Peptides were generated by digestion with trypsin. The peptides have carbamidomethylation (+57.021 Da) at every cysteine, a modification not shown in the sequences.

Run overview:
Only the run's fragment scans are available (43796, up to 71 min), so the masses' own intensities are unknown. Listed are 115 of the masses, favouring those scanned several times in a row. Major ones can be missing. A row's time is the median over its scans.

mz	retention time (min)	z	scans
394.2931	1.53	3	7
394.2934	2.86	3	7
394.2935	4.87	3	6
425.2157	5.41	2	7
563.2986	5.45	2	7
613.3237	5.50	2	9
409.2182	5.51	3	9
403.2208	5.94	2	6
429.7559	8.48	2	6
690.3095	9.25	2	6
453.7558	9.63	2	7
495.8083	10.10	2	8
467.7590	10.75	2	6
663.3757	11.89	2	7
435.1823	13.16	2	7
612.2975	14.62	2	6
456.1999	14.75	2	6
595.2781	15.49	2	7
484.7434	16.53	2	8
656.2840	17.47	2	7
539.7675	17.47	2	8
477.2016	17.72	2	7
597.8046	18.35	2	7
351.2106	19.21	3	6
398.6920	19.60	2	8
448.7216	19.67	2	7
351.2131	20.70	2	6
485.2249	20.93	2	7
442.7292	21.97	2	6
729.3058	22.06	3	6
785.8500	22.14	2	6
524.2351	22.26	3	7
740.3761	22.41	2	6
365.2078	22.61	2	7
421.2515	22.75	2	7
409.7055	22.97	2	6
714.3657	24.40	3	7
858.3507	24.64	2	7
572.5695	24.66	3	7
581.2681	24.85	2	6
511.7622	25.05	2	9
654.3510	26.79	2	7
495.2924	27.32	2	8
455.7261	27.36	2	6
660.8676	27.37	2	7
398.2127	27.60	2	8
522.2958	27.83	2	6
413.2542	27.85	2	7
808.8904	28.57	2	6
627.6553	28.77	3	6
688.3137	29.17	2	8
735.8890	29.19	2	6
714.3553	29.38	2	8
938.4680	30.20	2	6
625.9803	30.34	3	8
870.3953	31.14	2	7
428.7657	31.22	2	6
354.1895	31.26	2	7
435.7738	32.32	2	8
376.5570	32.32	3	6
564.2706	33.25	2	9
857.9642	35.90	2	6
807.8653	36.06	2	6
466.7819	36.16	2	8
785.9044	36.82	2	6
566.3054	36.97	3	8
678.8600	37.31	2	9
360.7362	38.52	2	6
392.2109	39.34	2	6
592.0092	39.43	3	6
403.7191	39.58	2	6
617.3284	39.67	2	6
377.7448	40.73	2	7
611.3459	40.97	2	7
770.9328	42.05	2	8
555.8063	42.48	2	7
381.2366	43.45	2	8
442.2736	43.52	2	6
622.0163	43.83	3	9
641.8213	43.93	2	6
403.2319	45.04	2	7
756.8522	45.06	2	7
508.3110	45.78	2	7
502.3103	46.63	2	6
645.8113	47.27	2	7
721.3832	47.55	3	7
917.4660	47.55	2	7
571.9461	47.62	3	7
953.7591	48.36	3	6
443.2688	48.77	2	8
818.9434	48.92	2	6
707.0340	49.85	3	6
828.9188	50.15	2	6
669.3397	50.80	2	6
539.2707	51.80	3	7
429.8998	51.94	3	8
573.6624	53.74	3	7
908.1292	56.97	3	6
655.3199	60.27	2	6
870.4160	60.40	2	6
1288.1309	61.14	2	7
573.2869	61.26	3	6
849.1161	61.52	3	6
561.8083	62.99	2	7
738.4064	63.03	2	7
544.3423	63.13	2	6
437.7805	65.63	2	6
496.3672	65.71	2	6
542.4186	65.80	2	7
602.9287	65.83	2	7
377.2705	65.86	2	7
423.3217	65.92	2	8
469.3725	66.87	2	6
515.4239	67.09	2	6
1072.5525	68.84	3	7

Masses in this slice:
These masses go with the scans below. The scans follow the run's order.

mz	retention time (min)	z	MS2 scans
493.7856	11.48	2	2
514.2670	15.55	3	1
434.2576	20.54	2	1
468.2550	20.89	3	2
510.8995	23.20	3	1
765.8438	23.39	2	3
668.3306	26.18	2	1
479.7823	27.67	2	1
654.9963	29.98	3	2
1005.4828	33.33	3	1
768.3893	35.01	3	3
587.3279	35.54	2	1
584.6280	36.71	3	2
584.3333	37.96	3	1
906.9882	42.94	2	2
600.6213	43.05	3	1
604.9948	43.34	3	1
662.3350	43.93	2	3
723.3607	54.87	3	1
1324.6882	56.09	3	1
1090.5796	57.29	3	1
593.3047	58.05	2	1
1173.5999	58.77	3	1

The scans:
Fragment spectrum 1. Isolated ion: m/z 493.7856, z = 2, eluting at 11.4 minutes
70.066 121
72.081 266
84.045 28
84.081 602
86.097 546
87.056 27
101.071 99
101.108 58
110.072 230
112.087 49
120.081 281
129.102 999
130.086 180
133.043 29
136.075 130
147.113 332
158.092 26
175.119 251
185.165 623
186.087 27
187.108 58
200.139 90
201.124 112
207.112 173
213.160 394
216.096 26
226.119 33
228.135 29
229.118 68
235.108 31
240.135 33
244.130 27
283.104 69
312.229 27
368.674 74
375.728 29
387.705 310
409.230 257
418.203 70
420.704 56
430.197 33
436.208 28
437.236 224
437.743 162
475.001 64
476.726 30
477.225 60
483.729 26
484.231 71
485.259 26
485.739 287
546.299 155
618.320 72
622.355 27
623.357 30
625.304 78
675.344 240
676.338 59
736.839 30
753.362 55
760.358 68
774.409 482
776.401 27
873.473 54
Assignments: y1 +R (175.12), y3 +NE (418.20), y4 +K (546.30), y5 +E (675.34), y6 +V (774.41), y6^2 (387.71), y7 +V (873.47), y7^2 (437.24), b2 +IV (213.16), b3 +V (312.23), y1-NH3 (158.09), a2 (185.17), imm V (72.08), imm E-H2O (84.05), imm K-NH3 (84.08), imm L/I (86.10), imm N (87.06), imm K (101.11), imm R-NH3 (112.09)
Shortlist:
- IVVEKNER - secure

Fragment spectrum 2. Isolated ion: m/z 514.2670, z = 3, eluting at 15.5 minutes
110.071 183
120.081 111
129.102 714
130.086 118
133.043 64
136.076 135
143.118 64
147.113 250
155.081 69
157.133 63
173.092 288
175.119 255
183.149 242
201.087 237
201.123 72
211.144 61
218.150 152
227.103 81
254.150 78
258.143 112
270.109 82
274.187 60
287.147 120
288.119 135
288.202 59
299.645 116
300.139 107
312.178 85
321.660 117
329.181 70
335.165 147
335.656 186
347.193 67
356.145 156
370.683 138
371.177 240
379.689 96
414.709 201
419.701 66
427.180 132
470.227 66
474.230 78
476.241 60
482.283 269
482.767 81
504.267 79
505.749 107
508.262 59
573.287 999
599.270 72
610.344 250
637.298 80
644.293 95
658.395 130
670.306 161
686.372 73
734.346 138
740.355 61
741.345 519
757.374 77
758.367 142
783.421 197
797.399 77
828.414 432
Assignments: y1 +K (147.11), y2 +A (218.15), y3 +E (347.19), y4 +E (476.24), y5 +P (573.29), y5^2 (287.15), y6 +I (686.37), y7 +P (783.42), b8 (758.37), b8^2 (379.69), y1-H2O (129.10), y1-NH3 (130.09), y2-NH3 (201.12), y3-H2O (329.18), b6-NH3 (599.27), b6-H2O^2 (299.65), b6-NH3^2 (300.14), b7-NH3 (670.31), b7-H2O^2 (335.17), b7-NH3^2 (335.66), b8-H2O (740.36), b8-NH3 (741.35), b8-H2O^2 (370.68), b8-NH3^2 (371.18), b9-NH3^2 (419.70), p-H2O^3 (508.26), int EA-CO (173.09), int PI-CO (183.15), int EA (201.09), int PI (211.14), int PE (227.10), int PEE (356.15), int PEEA (427.18), imm H (110.07)
Shortlist:
- QGVHHGAAPIPEEAK - secure

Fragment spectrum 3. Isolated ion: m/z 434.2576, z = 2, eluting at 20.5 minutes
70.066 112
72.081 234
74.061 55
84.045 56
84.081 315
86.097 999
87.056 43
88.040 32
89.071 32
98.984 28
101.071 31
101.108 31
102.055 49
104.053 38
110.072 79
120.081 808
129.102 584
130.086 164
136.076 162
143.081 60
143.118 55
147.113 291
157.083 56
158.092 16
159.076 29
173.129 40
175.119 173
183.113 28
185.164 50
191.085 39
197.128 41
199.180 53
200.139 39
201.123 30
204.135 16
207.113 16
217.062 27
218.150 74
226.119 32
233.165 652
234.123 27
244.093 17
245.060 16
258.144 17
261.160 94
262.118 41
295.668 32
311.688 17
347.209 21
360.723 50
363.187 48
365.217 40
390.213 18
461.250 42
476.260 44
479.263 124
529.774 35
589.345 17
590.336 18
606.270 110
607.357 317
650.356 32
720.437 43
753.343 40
Assignments: y1 +K (147.11), y2 +A (218.15), y3 +F (365.22), y4 +N (479.26), y5 +K (607.36), y6 +I (720.44), y6^2 (360.72), b2 +FI (261.16), b5 +KNF (650.36), y1-H2O (129.10), y1-NH3 (130.09), y2-H2O (200.14), y2-NH3 (201.12), y3-H2O (347.21), y4-H2O (461.25), y5-NH3 (590.34), y5-NH3^2 (295.67), a2 (233.17), int NF-CO (234.12), int NF (262.12), int KNF (390.21), imm K-NH3 (84.08), imm L/I (86.10), imm N (87.06), imm K (101.11), imm F (120.08)
Shortlist:
- FIKNFAK - secure

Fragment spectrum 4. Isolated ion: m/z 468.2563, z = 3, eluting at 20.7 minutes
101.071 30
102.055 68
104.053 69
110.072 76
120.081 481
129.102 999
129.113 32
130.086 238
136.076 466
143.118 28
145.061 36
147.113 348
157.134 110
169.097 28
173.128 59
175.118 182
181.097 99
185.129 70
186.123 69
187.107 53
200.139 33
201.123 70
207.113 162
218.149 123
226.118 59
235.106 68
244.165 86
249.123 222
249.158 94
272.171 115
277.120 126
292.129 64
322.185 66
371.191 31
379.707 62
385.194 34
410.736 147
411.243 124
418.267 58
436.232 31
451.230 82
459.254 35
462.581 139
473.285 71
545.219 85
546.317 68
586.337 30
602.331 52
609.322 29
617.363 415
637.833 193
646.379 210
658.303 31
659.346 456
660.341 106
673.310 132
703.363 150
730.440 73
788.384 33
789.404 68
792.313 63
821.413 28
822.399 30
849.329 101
Assignments: y1 +K (147.11), y2 +A (218.15), y4 +SL (418.27), y5 +Q (546.32), y6 +A (617.36), y7 +I (730.44), y11^2 (609.32), y12^2 +G (637.83), b2 +KG (186.12), b5 +DED (545.22), b6 +K (673.31), y1-H2O (129.10), y1-NH3 (130.09), y2-H2O (200.14), y2-NH3 (201.12), b2-NH3 (169.10), b7-NH3^2 (385.19), p-NH3^3 (462.58), imm Q (101.07), imm E (102.06)
Shortlist:
- KGDEDKIAQSLAK - secure

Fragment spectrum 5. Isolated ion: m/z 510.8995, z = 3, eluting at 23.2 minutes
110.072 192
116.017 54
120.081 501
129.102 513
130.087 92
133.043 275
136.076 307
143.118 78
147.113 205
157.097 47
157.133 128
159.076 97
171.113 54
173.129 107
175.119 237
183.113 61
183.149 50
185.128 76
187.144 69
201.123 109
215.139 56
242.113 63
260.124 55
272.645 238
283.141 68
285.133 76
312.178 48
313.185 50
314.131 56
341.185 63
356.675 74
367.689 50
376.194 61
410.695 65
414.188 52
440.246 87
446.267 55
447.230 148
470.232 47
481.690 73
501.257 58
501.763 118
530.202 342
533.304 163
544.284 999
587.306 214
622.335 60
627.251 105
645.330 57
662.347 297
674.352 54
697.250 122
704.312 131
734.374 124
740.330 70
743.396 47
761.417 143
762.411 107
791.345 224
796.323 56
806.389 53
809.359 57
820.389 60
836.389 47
Assignments: y1 +R (175.12), y3 +NS (376.19), y4 +A (447.23), y5 +P (544.28), y5^2 (272.65), y6 +C (704.31), y7 +S (791.35), b5 (530.20), b6 +P (627.25), b8-H2O (809.36), a2 (157.10), int PAN (283.14), imm C(cam) (133.04)
Shortlist:
- SPANCPLSCPANSR - secure

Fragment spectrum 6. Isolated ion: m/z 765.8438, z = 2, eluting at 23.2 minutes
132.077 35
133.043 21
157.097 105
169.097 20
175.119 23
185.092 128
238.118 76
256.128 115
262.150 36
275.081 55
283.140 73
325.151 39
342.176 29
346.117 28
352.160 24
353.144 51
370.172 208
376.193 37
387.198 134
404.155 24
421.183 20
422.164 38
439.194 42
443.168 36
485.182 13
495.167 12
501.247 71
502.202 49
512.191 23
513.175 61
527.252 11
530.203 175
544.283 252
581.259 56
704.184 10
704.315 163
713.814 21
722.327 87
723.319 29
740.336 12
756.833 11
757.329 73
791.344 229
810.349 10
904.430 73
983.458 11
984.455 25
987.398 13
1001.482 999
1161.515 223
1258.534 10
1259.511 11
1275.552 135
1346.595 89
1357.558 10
The same neutral mass as scan 5, in a different charge state and at about the same time. Shared peaks include scan 5's b5, y1, y3, y5, y6 and y7.
Assignments: y1 +R (175.12), y2 +S (262.15), y3 +N (376.19), y5 +PA (544.28), y6 +C (704.32), y7 +S (791.34), y8 +L (904.43), y9 +P (1001.48), y9^2 (501.25), y10 +C (1161.52), y10^2 (581.26), y11 +N (1275.55), y12 +A (1346.60), y13^2 +P (722.33), b2 +SP (185.09), b3 +A (256.13), b4 +N (370.17), b5 +C (530.20), b7 +PL (740.34), b9 +SC (987.40), y5-NH3 (527.25), y9-NH3 (984.46), y11-NH3 (1258.53), y13-NH3^2 (713.81), b3-H2O (238.12), b4-H2O (352.16), b4-NH3 (353.14), b5-H2O (512.19), b5-NH3 (513.18), b7-NH3 (723.32), b8-NH3 (810.35), a2 (157.10), a4 (342.18), p-H2O^2 (756.83), p-NH3^2 (757.33), int PA (169.10), int NC (275.08), int PAN (283.14), int ANC (346.12), int PANC (443.17), imm C(cam) (133.04)
Shortlist:
- SPANCPLSCPANSR - secure

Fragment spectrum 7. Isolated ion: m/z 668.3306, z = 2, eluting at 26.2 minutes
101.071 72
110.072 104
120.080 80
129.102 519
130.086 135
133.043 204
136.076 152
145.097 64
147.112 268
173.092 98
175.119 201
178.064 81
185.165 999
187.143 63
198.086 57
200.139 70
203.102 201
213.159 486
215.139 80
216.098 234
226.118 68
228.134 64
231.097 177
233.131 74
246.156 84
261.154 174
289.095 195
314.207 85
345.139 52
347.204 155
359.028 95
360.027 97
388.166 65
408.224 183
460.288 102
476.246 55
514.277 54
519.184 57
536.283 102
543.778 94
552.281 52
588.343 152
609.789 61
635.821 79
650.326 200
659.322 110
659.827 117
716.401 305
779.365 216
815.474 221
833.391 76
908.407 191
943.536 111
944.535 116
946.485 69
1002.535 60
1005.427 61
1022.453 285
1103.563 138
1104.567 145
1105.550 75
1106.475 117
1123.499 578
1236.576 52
Assignments: y1 +K (147.11), y2 +N (261.15), y3 +F (408.22), y4 +Q (536.28), y5 +N (650.33), y6 +E (779.37), y7 +E (908.41), y8 +N (1022.45), y9 +T (1123.50), y10 +L (1236.58), b2 +VL (213.16), b3 +T (314.21), y1-H2O (129.10), y1-NH3 (130.09), y8-NH3 (1005.43), y9-NH3 (1106.48), y10-H2O^2 (609.79), a2 (185.17), p-H2O^2 (659.32), int LT-CO (187.14), int TN-H2O (198.09), int LT (215.14), int TN (216.10), int TNE (345.14), imm Q (101.07), imm F (120.08), p-H2O^2 M+1 (659.83)
Shortlist:
- VLTNEENQFNK - secure

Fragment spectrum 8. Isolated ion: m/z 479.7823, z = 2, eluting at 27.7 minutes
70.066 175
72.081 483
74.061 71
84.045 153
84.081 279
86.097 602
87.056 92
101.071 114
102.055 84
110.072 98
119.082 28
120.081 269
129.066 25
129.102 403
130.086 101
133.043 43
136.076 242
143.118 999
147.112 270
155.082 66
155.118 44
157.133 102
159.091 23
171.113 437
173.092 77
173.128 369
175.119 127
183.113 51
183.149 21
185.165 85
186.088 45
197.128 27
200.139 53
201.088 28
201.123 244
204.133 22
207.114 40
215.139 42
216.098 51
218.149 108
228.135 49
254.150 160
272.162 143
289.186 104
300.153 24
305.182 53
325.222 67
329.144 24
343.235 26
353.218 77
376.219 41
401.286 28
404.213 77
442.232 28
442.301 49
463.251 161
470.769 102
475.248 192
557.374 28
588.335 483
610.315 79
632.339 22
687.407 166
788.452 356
Assignments: y1 +K (147.11), y2 +A (218.15), y3 +A (289.19), y4 +D (404.21), y5 +A (475.25), y6 +I (588.34), y7 +V (687.41), y8 +T (788.45), b2 +AV (171.11), b3 +T (272.16), y1-H2O (129.10), y1-NH3 (130.09), y2-H2O (200.14), y2-NH3 (201.12), b3-H2O (254.15), b4-H2O (353.22), a2 (143.12), int IAD (300.15), int ADAA (329.14), imm V (72.08), imm T (74.06), imm K-NH3 (84.08), imm L/I (86.10)
Shortlist:
- AVTVIADAAK - secure

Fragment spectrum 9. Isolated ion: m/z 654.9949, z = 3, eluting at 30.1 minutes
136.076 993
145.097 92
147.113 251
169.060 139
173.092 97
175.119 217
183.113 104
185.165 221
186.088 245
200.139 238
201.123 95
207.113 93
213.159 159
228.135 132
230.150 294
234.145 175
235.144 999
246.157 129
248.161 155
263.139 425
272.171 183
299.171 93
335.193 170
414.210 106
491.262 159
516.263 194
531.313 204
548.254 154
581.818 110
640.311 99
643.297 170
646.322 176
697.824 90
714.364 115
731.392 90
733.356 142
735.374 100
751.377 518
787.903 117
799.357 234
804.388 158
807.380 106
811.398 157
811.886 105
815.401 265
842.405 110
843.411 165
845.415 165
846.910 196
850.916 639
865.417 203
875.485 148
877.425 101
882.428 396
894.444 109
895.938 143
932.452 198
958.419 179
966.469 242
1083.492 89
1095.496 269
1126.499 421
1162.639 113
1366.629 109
Assignments: y1 +R (175.12), y2 +A (246.16), y5 +HEM (643.30), y7 +TV (843.41), y9 +HD (1095.50), y9^2 (548.25), y11^2 +AI (640.31), y12^2 +D (697.82), y14^2 +NL (811.40), y15^2 +A (846.91), y16^2 +A (882.43), b2 +AK (200.14), b2-NH3 (183.11), b16-NH3^2 (850.92), int ANL (299.17)
Shortlist:
- AKAANLDAIHDTVHEMAR - probable

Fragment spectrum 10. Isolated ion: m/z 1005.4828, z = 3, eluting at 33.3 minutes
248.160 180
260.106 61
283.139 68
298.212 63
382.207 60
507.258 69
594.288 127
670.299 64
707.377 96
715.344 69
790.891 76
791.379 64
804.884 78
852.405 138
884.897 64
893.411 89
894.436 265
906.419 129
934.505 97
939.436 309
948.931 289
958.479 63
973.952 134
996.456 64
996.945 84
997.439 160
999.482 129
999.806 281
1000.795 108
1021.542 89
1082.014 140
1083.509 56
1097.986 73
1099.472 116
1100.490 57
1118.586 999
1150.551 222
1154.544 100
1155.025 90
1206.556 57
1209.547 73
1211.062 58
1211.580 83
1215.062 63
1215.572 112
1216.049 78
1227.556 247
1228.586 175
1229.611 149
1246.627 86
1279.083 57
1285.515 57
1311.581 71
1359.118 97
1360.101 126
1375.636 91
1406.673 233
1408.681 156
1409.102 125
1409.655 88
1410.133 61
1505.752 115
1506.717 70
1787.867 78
Assignments: y2 +TK (248.16), y4 +CV (507.26), y5 +S (594.29), y6 +L (707.38), y9 +GGI (934.51), y10 +S (1021.54), y11 +P (1118.59), y12 +Q (1246.63), y13 +C (1406.67), y14 +V (1505.75), y17 +PGQ (1787.87), y17^2 (894.44), y18^2 +K (958.48), y20^2 +SC (1082.01), y21^2 +H (1150.55), y22^2 +E (1215.06), y23^2 +Q (1279.08), y24^2 +C (1359.12), y24^3 (906.42), b3 +VVV (298.21), b6 +CQE (715.34), b7 +H (852.41), b8 +S (939.44), b9 +C (1099.47), b10 +K (1227.56), b14^2 (804.88), b15^2 +C (884.90), b16^2 +Q (948.93), b17^2 +P (997.44), b20^2 +SGG (1097.99), b21^2 +I (1154.54), b22^2 +L (1211.06), y12-NH3 (1229.61), y22-NH3^2 (1206.56), b10-H2O (1209.55), b25-NH3^2 (1375.64), p-H2O^3 (999.48), p-NH3^3 (999.81), int VC (260.11), int PGQ (283.14), int PGQV (382.21), int PGQVCQ (670.30), y22^2 M+1 (1215.57)
Shortlist:
- VVVCQEHSCKPGQVCQPSGGILSCVTK - secure

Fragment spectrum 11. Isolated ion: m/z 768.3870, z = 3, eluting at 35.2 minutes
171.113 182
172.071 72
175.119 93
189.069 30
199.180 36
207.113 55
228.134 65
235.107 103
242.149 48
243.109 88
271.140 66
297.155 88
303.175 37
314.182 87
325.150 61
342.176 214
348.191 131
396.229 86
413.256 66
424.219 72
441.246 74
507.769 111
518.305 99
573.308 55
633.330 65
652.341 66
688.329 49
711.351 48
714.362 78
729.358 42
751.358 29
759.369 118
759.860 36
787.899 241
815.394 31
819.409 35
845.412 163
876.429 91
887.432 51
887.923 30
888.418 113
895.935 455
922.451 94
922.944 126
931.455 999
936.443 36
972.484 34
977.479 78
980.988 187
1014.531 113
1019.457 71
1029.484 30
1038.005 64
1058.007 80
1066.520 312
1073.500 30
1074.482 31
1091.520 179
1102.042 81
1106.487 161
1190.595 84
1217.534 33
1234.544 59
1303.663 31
Assignments: no assignments
Shortlist: unknown

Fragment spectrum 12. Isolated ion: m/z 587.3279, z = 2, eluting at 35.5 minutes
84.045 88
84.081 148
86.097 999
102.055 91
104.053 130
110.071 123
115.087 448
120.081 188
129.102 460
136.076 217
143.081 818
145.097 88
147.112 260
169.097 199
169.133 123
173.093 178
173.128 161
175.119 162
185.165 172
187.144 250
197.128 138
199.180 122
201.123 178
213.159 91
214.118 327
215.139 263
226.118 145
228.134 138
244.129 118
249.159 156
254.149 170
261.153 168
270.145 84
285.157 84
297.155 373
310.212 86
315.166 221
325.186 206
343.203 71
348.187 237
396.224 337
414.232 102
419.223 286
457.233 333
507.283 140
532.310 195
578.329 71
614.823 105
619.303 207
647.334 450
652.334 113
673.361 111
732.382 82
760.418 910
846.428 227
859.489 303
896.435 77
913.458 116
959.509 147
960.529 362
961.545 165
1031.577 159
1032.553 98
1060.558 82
Assignments: no assignments
Shortlist: unassigned

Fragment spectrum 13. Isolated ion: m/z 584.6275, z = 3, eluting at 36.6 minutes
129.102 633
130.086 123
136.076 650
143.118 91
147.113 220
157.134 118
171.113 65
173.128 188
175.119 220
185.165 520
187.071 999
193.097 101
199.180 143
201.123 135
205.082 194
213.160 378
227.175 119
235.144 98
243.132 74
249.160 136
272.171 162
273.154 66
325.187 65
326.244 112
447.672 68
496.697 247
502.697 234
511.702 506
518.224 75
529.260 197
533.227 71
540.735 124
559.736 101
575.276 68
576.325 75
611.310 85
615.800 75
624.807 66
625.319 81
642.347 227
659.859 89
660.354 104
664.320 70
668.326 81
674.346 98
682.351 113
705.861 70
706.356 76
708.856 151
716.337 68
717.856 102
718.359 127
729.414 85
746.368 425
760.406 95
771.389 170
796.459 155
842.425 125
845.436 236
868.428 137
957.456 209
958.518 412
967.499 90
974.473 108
Assignments: y2 +EG (205.08), b5 (529.26), b6 +I (642.35), b7 +E (771.39), b8 +A (842.43), b9 +D (957.46), b11^2 +KY (624.81), b12^2 +V (674.35), b13^2 +S (717.86), y2-H2O (187.07), y12-NH3^2 (668.33), b6-NH3 (625.32), b11-H2O^2 (615.80), b13-H2O^2 (708.86), imm Y (136.08), b13^2 M+1 (718.36)
Shortlist:
- KAAEEIEADKYVSIEG - secure

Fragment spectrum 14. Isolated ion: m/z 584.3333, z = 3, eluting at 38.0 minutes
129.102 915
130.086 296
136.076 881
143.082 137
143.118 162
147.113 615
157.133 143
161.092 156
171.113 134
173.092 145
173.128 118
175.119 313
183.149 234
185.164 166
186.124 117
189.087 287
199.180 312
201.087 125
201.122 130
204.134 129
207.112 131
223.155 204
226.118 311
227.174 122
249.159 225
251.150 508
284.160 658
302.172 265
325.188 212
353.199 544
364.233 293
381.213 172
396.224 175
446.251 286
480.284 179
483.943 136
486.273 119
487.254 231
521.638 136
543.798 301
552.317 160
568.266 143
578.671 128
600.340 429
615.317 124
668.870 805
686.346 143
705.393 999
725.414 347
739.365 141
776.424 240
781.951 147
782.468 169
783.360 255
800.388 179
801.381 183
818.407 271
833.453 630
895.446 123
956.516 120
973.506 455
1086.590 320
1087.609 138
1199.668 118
Assignments: y1 +K (147.11), y2 +G (204.13), y10 (973.51), y10^2 (487.25), y11 +L (1086.59), y11^2 (543.80), y12 +L (1199.67), y12^2 (600.34), y13^2 +H (668.87), y14^2 +L (725.41), y14^3 (483.94), y15^2 +L (781.95), y15^3 (521.64), b2 +ST (189.09), b3 +L (302.17), b5 +LH (552.32), y1-H2O (129.10), y1-NH3 (130.09), y2-H2O (186.12), b3-H2O (284.16), a2 (161.09), int LLH (364.23)
Shortlist:
- STLLHLLGGVDRPTSGK - secure
Likely co-fragmented peptide: EFKVEANVGAPQVAYK/3 at m/z 583.98, with y3 (381.21), y4 (480.28), y6 (705.39), y7 (776.42), b7 (818.41), y8 (833.45)

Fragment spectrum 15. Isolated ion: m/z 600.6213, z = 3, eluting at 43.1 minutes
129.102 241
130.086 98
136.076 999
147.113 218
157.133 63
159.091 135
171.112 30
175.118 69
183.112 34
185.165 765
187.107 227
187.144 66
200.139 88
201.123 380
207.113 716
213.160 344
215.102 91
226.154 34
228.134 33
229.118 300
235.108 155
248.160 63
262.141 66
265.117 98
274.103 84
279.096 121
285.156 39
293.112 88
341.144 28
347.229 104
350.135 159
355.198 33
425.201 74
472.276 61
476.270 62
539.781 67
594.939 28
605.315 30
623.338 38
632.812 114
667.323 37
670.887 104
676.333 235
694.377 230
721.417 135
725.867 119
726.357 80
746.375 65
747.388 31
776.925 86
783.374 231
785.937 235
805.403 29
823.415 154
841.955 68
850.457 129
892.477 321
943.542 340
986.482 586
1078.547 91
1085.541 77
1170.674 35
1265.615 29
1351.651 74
Assignments: no assignments
Shortlist: not identified

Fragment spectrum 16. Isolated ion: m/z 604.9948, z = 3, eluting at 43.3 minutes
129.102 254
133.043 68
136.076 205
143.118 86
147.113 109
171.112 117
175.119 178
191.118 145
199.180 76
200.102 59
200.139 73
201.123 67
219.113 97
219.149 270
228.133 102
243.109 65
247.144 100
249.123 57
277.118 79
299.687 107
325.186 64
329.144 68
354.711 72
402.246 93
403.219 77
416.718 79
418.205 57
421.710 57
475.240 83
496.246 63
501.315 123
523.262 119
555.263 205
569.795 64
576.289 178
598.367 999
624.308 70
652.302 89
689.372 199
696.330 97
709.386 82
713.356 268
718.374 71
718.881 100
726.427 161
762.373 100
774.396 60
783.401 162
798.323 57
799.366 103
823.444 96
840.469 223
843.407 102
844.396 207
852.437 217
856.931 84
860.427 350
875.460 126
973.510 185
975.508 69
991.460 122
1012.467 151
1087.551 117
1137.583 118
Assignments: y1 +R (175.12), y3 +QV (402.25), y4 +V (501.32), y5 +P (598.37), y5^2 (299.69), y6 +Q (726.43), y7 +N (840.47), b6 (713.36), b7 +F (860.43), b8 +L (973.51), b9 +N (1087.55), y7-NH3 (823.44), b6-NH3 (696.33), b7-NH3 (843.41), b7-H2O^2 (421.71), int QPV (325.19)
Shortlist:
- QGRLEEFLNQPVQVR - secure
Likely co-fragmented peptide: TPCYITGWGR/2 at m/z 605.79, with y4 (475.24), y5 (576.29), y6 (689.37), y7 (852.44), y8 (1012.47)

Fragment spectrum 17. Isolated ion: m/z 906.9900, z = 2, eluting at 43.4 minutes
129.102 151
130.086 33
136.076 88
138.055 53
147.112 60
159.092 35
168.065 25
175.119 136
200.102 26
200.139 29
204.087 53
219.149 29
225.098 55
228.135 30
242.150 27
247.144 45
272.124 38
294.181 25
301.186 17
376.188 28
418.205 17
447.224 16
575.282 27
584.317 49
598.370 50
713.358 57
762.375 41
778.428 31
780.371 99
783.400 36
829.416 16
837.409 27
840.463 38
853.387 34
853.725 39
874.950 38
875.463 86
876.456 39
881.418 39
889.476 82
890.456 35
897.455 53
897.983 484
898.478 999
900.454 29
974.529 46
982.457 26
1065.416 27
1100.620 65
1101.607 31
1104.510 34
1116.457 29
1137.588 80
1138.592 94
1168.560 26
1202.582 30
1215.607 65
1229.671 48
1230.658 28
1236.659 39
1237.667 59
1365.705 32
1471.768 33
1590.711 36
The same neutral mass as scan 16, at another charge and at about the same time. Recurring here: scan 16's b6, y1, y5 and y7.
Assignments: y1 +R (175.12), y5 (598.37), y7 +NQ (840.46), y9 +FL (1100.62), y10 +E (1229.67), y12 +LE (1471.77), b5 (584.32), b6 +E (713.36), b10 (1215.61), p-H2O^2 (897.98), p-NH3^2 (898.48), int LN-CO (200.14), int LN (228.14)
Shortlist:
- QGRLEEFLNQPVQVR - probable

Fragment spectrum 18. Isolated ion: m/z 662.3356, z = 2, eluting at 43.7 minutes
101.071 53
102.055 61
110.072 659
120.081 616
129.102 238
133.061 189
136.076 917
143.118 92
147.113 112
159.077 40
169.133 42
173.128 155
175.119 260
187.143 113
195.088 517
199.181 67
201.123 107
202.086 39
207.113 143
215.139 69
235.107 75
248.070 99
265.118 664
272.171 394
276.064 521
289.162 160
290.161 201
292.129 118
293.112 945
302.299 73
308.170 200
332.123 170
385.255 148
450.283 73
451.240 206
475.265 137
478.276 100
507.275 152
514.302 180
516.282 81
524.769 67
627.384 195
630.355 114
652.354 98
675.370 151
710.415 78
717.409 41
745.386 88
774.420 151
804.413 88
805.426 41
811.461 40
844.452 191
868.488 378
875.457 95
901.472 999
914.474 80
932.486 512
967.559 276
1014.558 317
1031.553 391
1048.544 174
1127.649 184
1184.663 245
Assignments: y1 +R (175.12), y2 +P (272.17), y3 +I (385.26), y4 +E (514.30), y5 +I (627.38), y6 +M(+15.99) (774.42), y7 +T (875.46), y8 +G (932.49), y9 +V (1031.55), y9^2 (516.28), b2 +YE (293.11), y6-CH4SO (710.42), y7-CH4SO (811.46), y8-CH4SO (868.49), y8-H2O (914.47), y9-CH4SO (967.56), y9-H2O^2 (507.28), a2 (265.12), imm E (102.06), imm Y (136.08)
Shortlist:
- YEVGTM(+15.99)IEIPR - secure

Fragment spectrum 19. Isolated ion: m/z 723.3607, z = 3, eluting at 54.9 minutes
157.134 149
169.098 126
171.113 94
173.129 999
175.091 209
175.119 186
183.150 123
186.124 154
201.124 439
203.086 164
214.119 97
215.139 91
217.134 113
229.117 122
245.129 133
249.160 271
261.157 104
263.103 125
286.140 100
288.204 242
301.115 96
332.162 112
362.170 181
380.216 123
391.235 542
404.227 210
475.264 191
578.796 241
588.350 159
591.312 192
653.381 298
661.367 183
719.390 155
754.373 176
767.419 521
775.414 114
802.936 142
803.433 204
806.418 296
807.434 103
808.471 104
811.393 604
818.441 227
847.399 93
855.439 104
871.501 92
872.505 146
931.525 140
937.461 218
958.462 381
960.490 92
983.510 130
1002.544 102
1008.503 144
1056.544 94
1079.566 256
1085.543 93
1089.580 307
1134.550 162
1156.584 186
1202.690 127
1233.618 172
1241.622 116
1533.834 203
Assignments: y1 +R (175.12), y4 +GTA (404.23), y5 +A (475.26), y6 +I (588.35), y7 +M (719.39), y8 +S (806.42), y9 +M (937.46), y10 +A (1008.50), b8 (847.40), b9 +L (960.49)
Shortlist:
- M(+15.99)KDLNAASLEAAMSMIAGTAR - uncertain
- M(+15.99)KDLNAASIEAAMSMIAGTAR - uncertain

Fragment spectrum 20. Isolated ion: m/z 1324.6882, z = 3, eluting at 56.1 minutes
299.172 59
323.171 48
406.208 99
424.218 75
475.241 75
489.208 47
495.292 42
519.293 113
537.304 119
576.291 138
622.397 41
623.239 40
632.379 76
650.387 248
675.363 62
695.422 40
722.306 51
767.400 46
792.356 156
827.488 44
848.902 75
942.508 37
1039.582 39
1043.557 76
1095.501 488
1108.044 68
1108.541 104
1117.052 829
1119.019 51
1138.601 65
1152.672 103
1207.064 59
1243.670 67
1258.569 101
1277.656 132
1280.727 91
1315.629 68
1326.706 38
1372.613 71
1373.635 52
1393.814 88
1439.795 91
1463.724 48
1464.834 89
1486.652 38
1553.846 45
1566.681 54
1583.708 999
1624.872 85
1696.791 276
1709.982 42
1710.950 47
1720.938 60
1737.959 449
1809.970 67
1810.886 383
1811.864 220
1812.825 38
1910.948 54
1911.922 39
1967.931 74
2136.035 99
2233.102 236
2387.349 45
Assignments: no assignments
Shortlist: no confident match

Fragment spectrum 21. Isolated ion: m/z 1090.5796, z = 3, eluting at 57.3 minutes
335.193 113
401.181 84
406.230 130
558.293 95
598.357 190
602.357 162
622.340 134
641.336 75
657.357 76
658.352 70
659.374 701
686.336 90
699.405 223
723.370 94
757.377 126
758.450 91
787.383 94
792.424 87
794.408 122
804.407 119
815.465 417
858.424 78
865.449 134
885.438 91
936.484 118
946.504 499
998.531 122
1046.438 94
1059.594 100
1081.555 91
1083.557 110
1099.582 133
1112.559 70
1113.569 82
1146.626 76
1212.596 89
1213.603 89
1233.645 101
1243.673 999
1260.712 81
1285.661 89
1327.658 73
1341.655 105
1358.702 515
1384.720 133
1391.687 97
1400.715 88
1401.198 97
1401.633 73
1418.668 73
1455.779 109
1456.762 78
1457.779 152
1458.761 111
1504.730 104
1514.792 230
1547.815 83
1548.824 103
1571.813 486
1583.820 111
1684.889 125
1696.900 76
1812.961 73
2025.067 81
Assignments: no assignments
Shortlist: unknown

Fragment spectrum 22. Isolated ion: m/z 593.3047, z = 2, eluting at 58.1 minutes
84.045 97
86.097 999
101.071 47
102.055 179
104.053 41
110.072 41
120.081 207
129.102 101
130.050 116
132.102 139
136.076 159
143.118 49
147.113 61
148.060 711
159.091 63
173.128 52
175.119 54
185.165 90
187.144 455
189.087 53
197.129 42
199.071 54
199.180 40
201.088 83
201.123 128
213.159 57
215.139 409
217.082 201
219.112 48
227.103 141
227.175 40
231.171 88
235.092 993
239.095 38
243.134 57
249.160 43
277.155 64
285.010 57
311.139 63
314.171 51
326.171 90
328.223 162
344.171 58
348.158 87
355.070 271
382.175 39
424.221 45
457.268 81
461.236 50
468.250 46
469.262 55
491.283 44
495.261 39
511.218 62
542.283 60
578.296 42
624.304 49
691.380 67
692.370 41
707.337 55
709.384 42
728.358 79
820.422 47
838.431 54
Assignments: y1 +E (148.06), y2 +S (235.09), b2 +TL (215.14), b3 +L (328.22), b4 +Y (491.28), b7 +FAE (838.43), y1-H2O (130.05), y2-H2O (217.08), b2-H2O (197.13), b6-H2O (691.38), b7-H2O (820.42), a2 (187.14), int IS-CO (173.13), int LL-CO (199.18), int AE (201.09), int IS (201.12), int FA (219.11), int LL (227.18), int EI (243.13), int LY-CO (249.16), int LY (277.16), int YF (311.14), int AEI (314.17), int FAE (348.16), int YFA (382.18), int LYF (424.22), int FAEI (461.24), int LYFA (495.26), int YFAE (511.22), imm E-H2O (84.05), imm L/I (86.10), imm E (102.06), imm F (120.08), imm Y (136.08)
Shortlist:
- TLLYFAEISE - secure

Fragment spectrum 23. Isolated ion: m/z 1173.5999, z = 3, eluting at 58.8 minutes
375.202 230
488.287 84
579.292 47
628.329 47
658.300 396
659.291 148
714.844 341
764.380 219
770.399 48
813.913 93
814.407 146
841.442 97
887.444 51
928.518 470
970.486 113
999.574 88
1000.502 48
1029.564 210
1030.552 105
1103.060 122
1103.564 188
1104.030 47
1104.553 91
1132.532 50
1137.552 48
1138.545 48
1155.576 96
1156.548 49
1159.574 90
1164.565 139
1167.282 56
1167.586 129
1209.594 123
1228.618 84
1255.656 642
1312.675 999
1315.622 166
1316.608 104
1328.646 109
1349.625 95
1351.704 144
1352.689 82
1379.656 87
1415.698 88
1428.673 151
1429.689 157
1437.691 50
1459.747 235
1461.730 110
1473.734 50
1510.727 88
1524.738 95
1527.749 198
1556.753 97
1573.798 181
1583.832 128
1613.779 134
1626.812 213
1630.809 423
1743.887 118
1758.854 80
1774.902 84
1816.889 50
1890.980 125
Assignments: y3 +AER (375.20), y4 +I (488.29), y8 (928.52), y9 +T (1029.56), y11 +PE (1255.66), y11^2 (628.33), y12 +G (1312.68), y13 +F (1459.75), y14 +N (1573.80), y15 +G (1630.81), y16 +L (1743.89), y17 +F (1890.98), b7 (770.40), b8 +A (841.44), b9 +E (970.49), b12^2 +CNA (658.30), b13 +L (1428.67), b13^2 (714.84), b14 +V (1527.75), b14^2 (764.38), b15 +V (1626.81), b15^2 (813.91), b16^2 +F (887.44), b20^2 (1103.06), y14-NH3 (1556.75), y15-NH3 (1613.78), b14-NH3 (1510.73), b15^2 M+1 (814.41), b20^2 M+1 (1103.56)
Shortlist:
- ALEDVNKAECNALVVFLGNFGPETPETLIAER selected as M+2 - secure

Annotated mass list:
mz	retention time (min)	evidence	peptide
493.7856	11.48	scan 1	IVVEKNER
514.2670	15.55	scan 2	QGVHHGAAPIPEEAK
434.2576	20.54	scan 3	FIKNFAK
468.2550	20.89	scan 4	KGDEDKIAQSLAK
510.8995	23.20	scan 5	SPANCPLSCPANSR
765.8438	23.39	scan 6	SPANCPLSCPANSR
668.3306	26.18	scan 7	VLTNEENQFNK
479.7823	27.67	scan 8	AVTVIADAAK
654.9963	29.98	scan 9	AKAANLDAIHDTVHEMAR
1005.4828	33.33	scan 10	VVVCQEHSCKPGQVCQPSGGILSCVTK
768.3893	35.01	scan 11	no label
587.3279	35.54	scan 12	no label
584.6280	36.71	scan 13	KAAEEIEADKYVSIEG
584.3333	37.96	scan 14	STLLHLLGGVDRPTSGK
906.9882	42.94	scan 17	QGRLEEFLNQPVQVR
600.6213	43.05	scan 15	no label
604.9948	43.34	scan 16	QGRLEEFLNQPVQVR
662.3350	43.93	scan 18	YEVGTM(+15.99)IEIPR
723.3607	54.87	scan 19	M(+15.99)KDLNAASLEAAMSMIAGTAR (I or L uncertain)
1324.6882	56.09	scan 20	no label
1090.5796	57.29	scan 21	no label
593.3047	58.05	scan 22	TLLYFAEISE
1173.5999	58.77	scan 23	ALEDVNKAECNALVVFLGNFGPETPETLIAER selected as M+2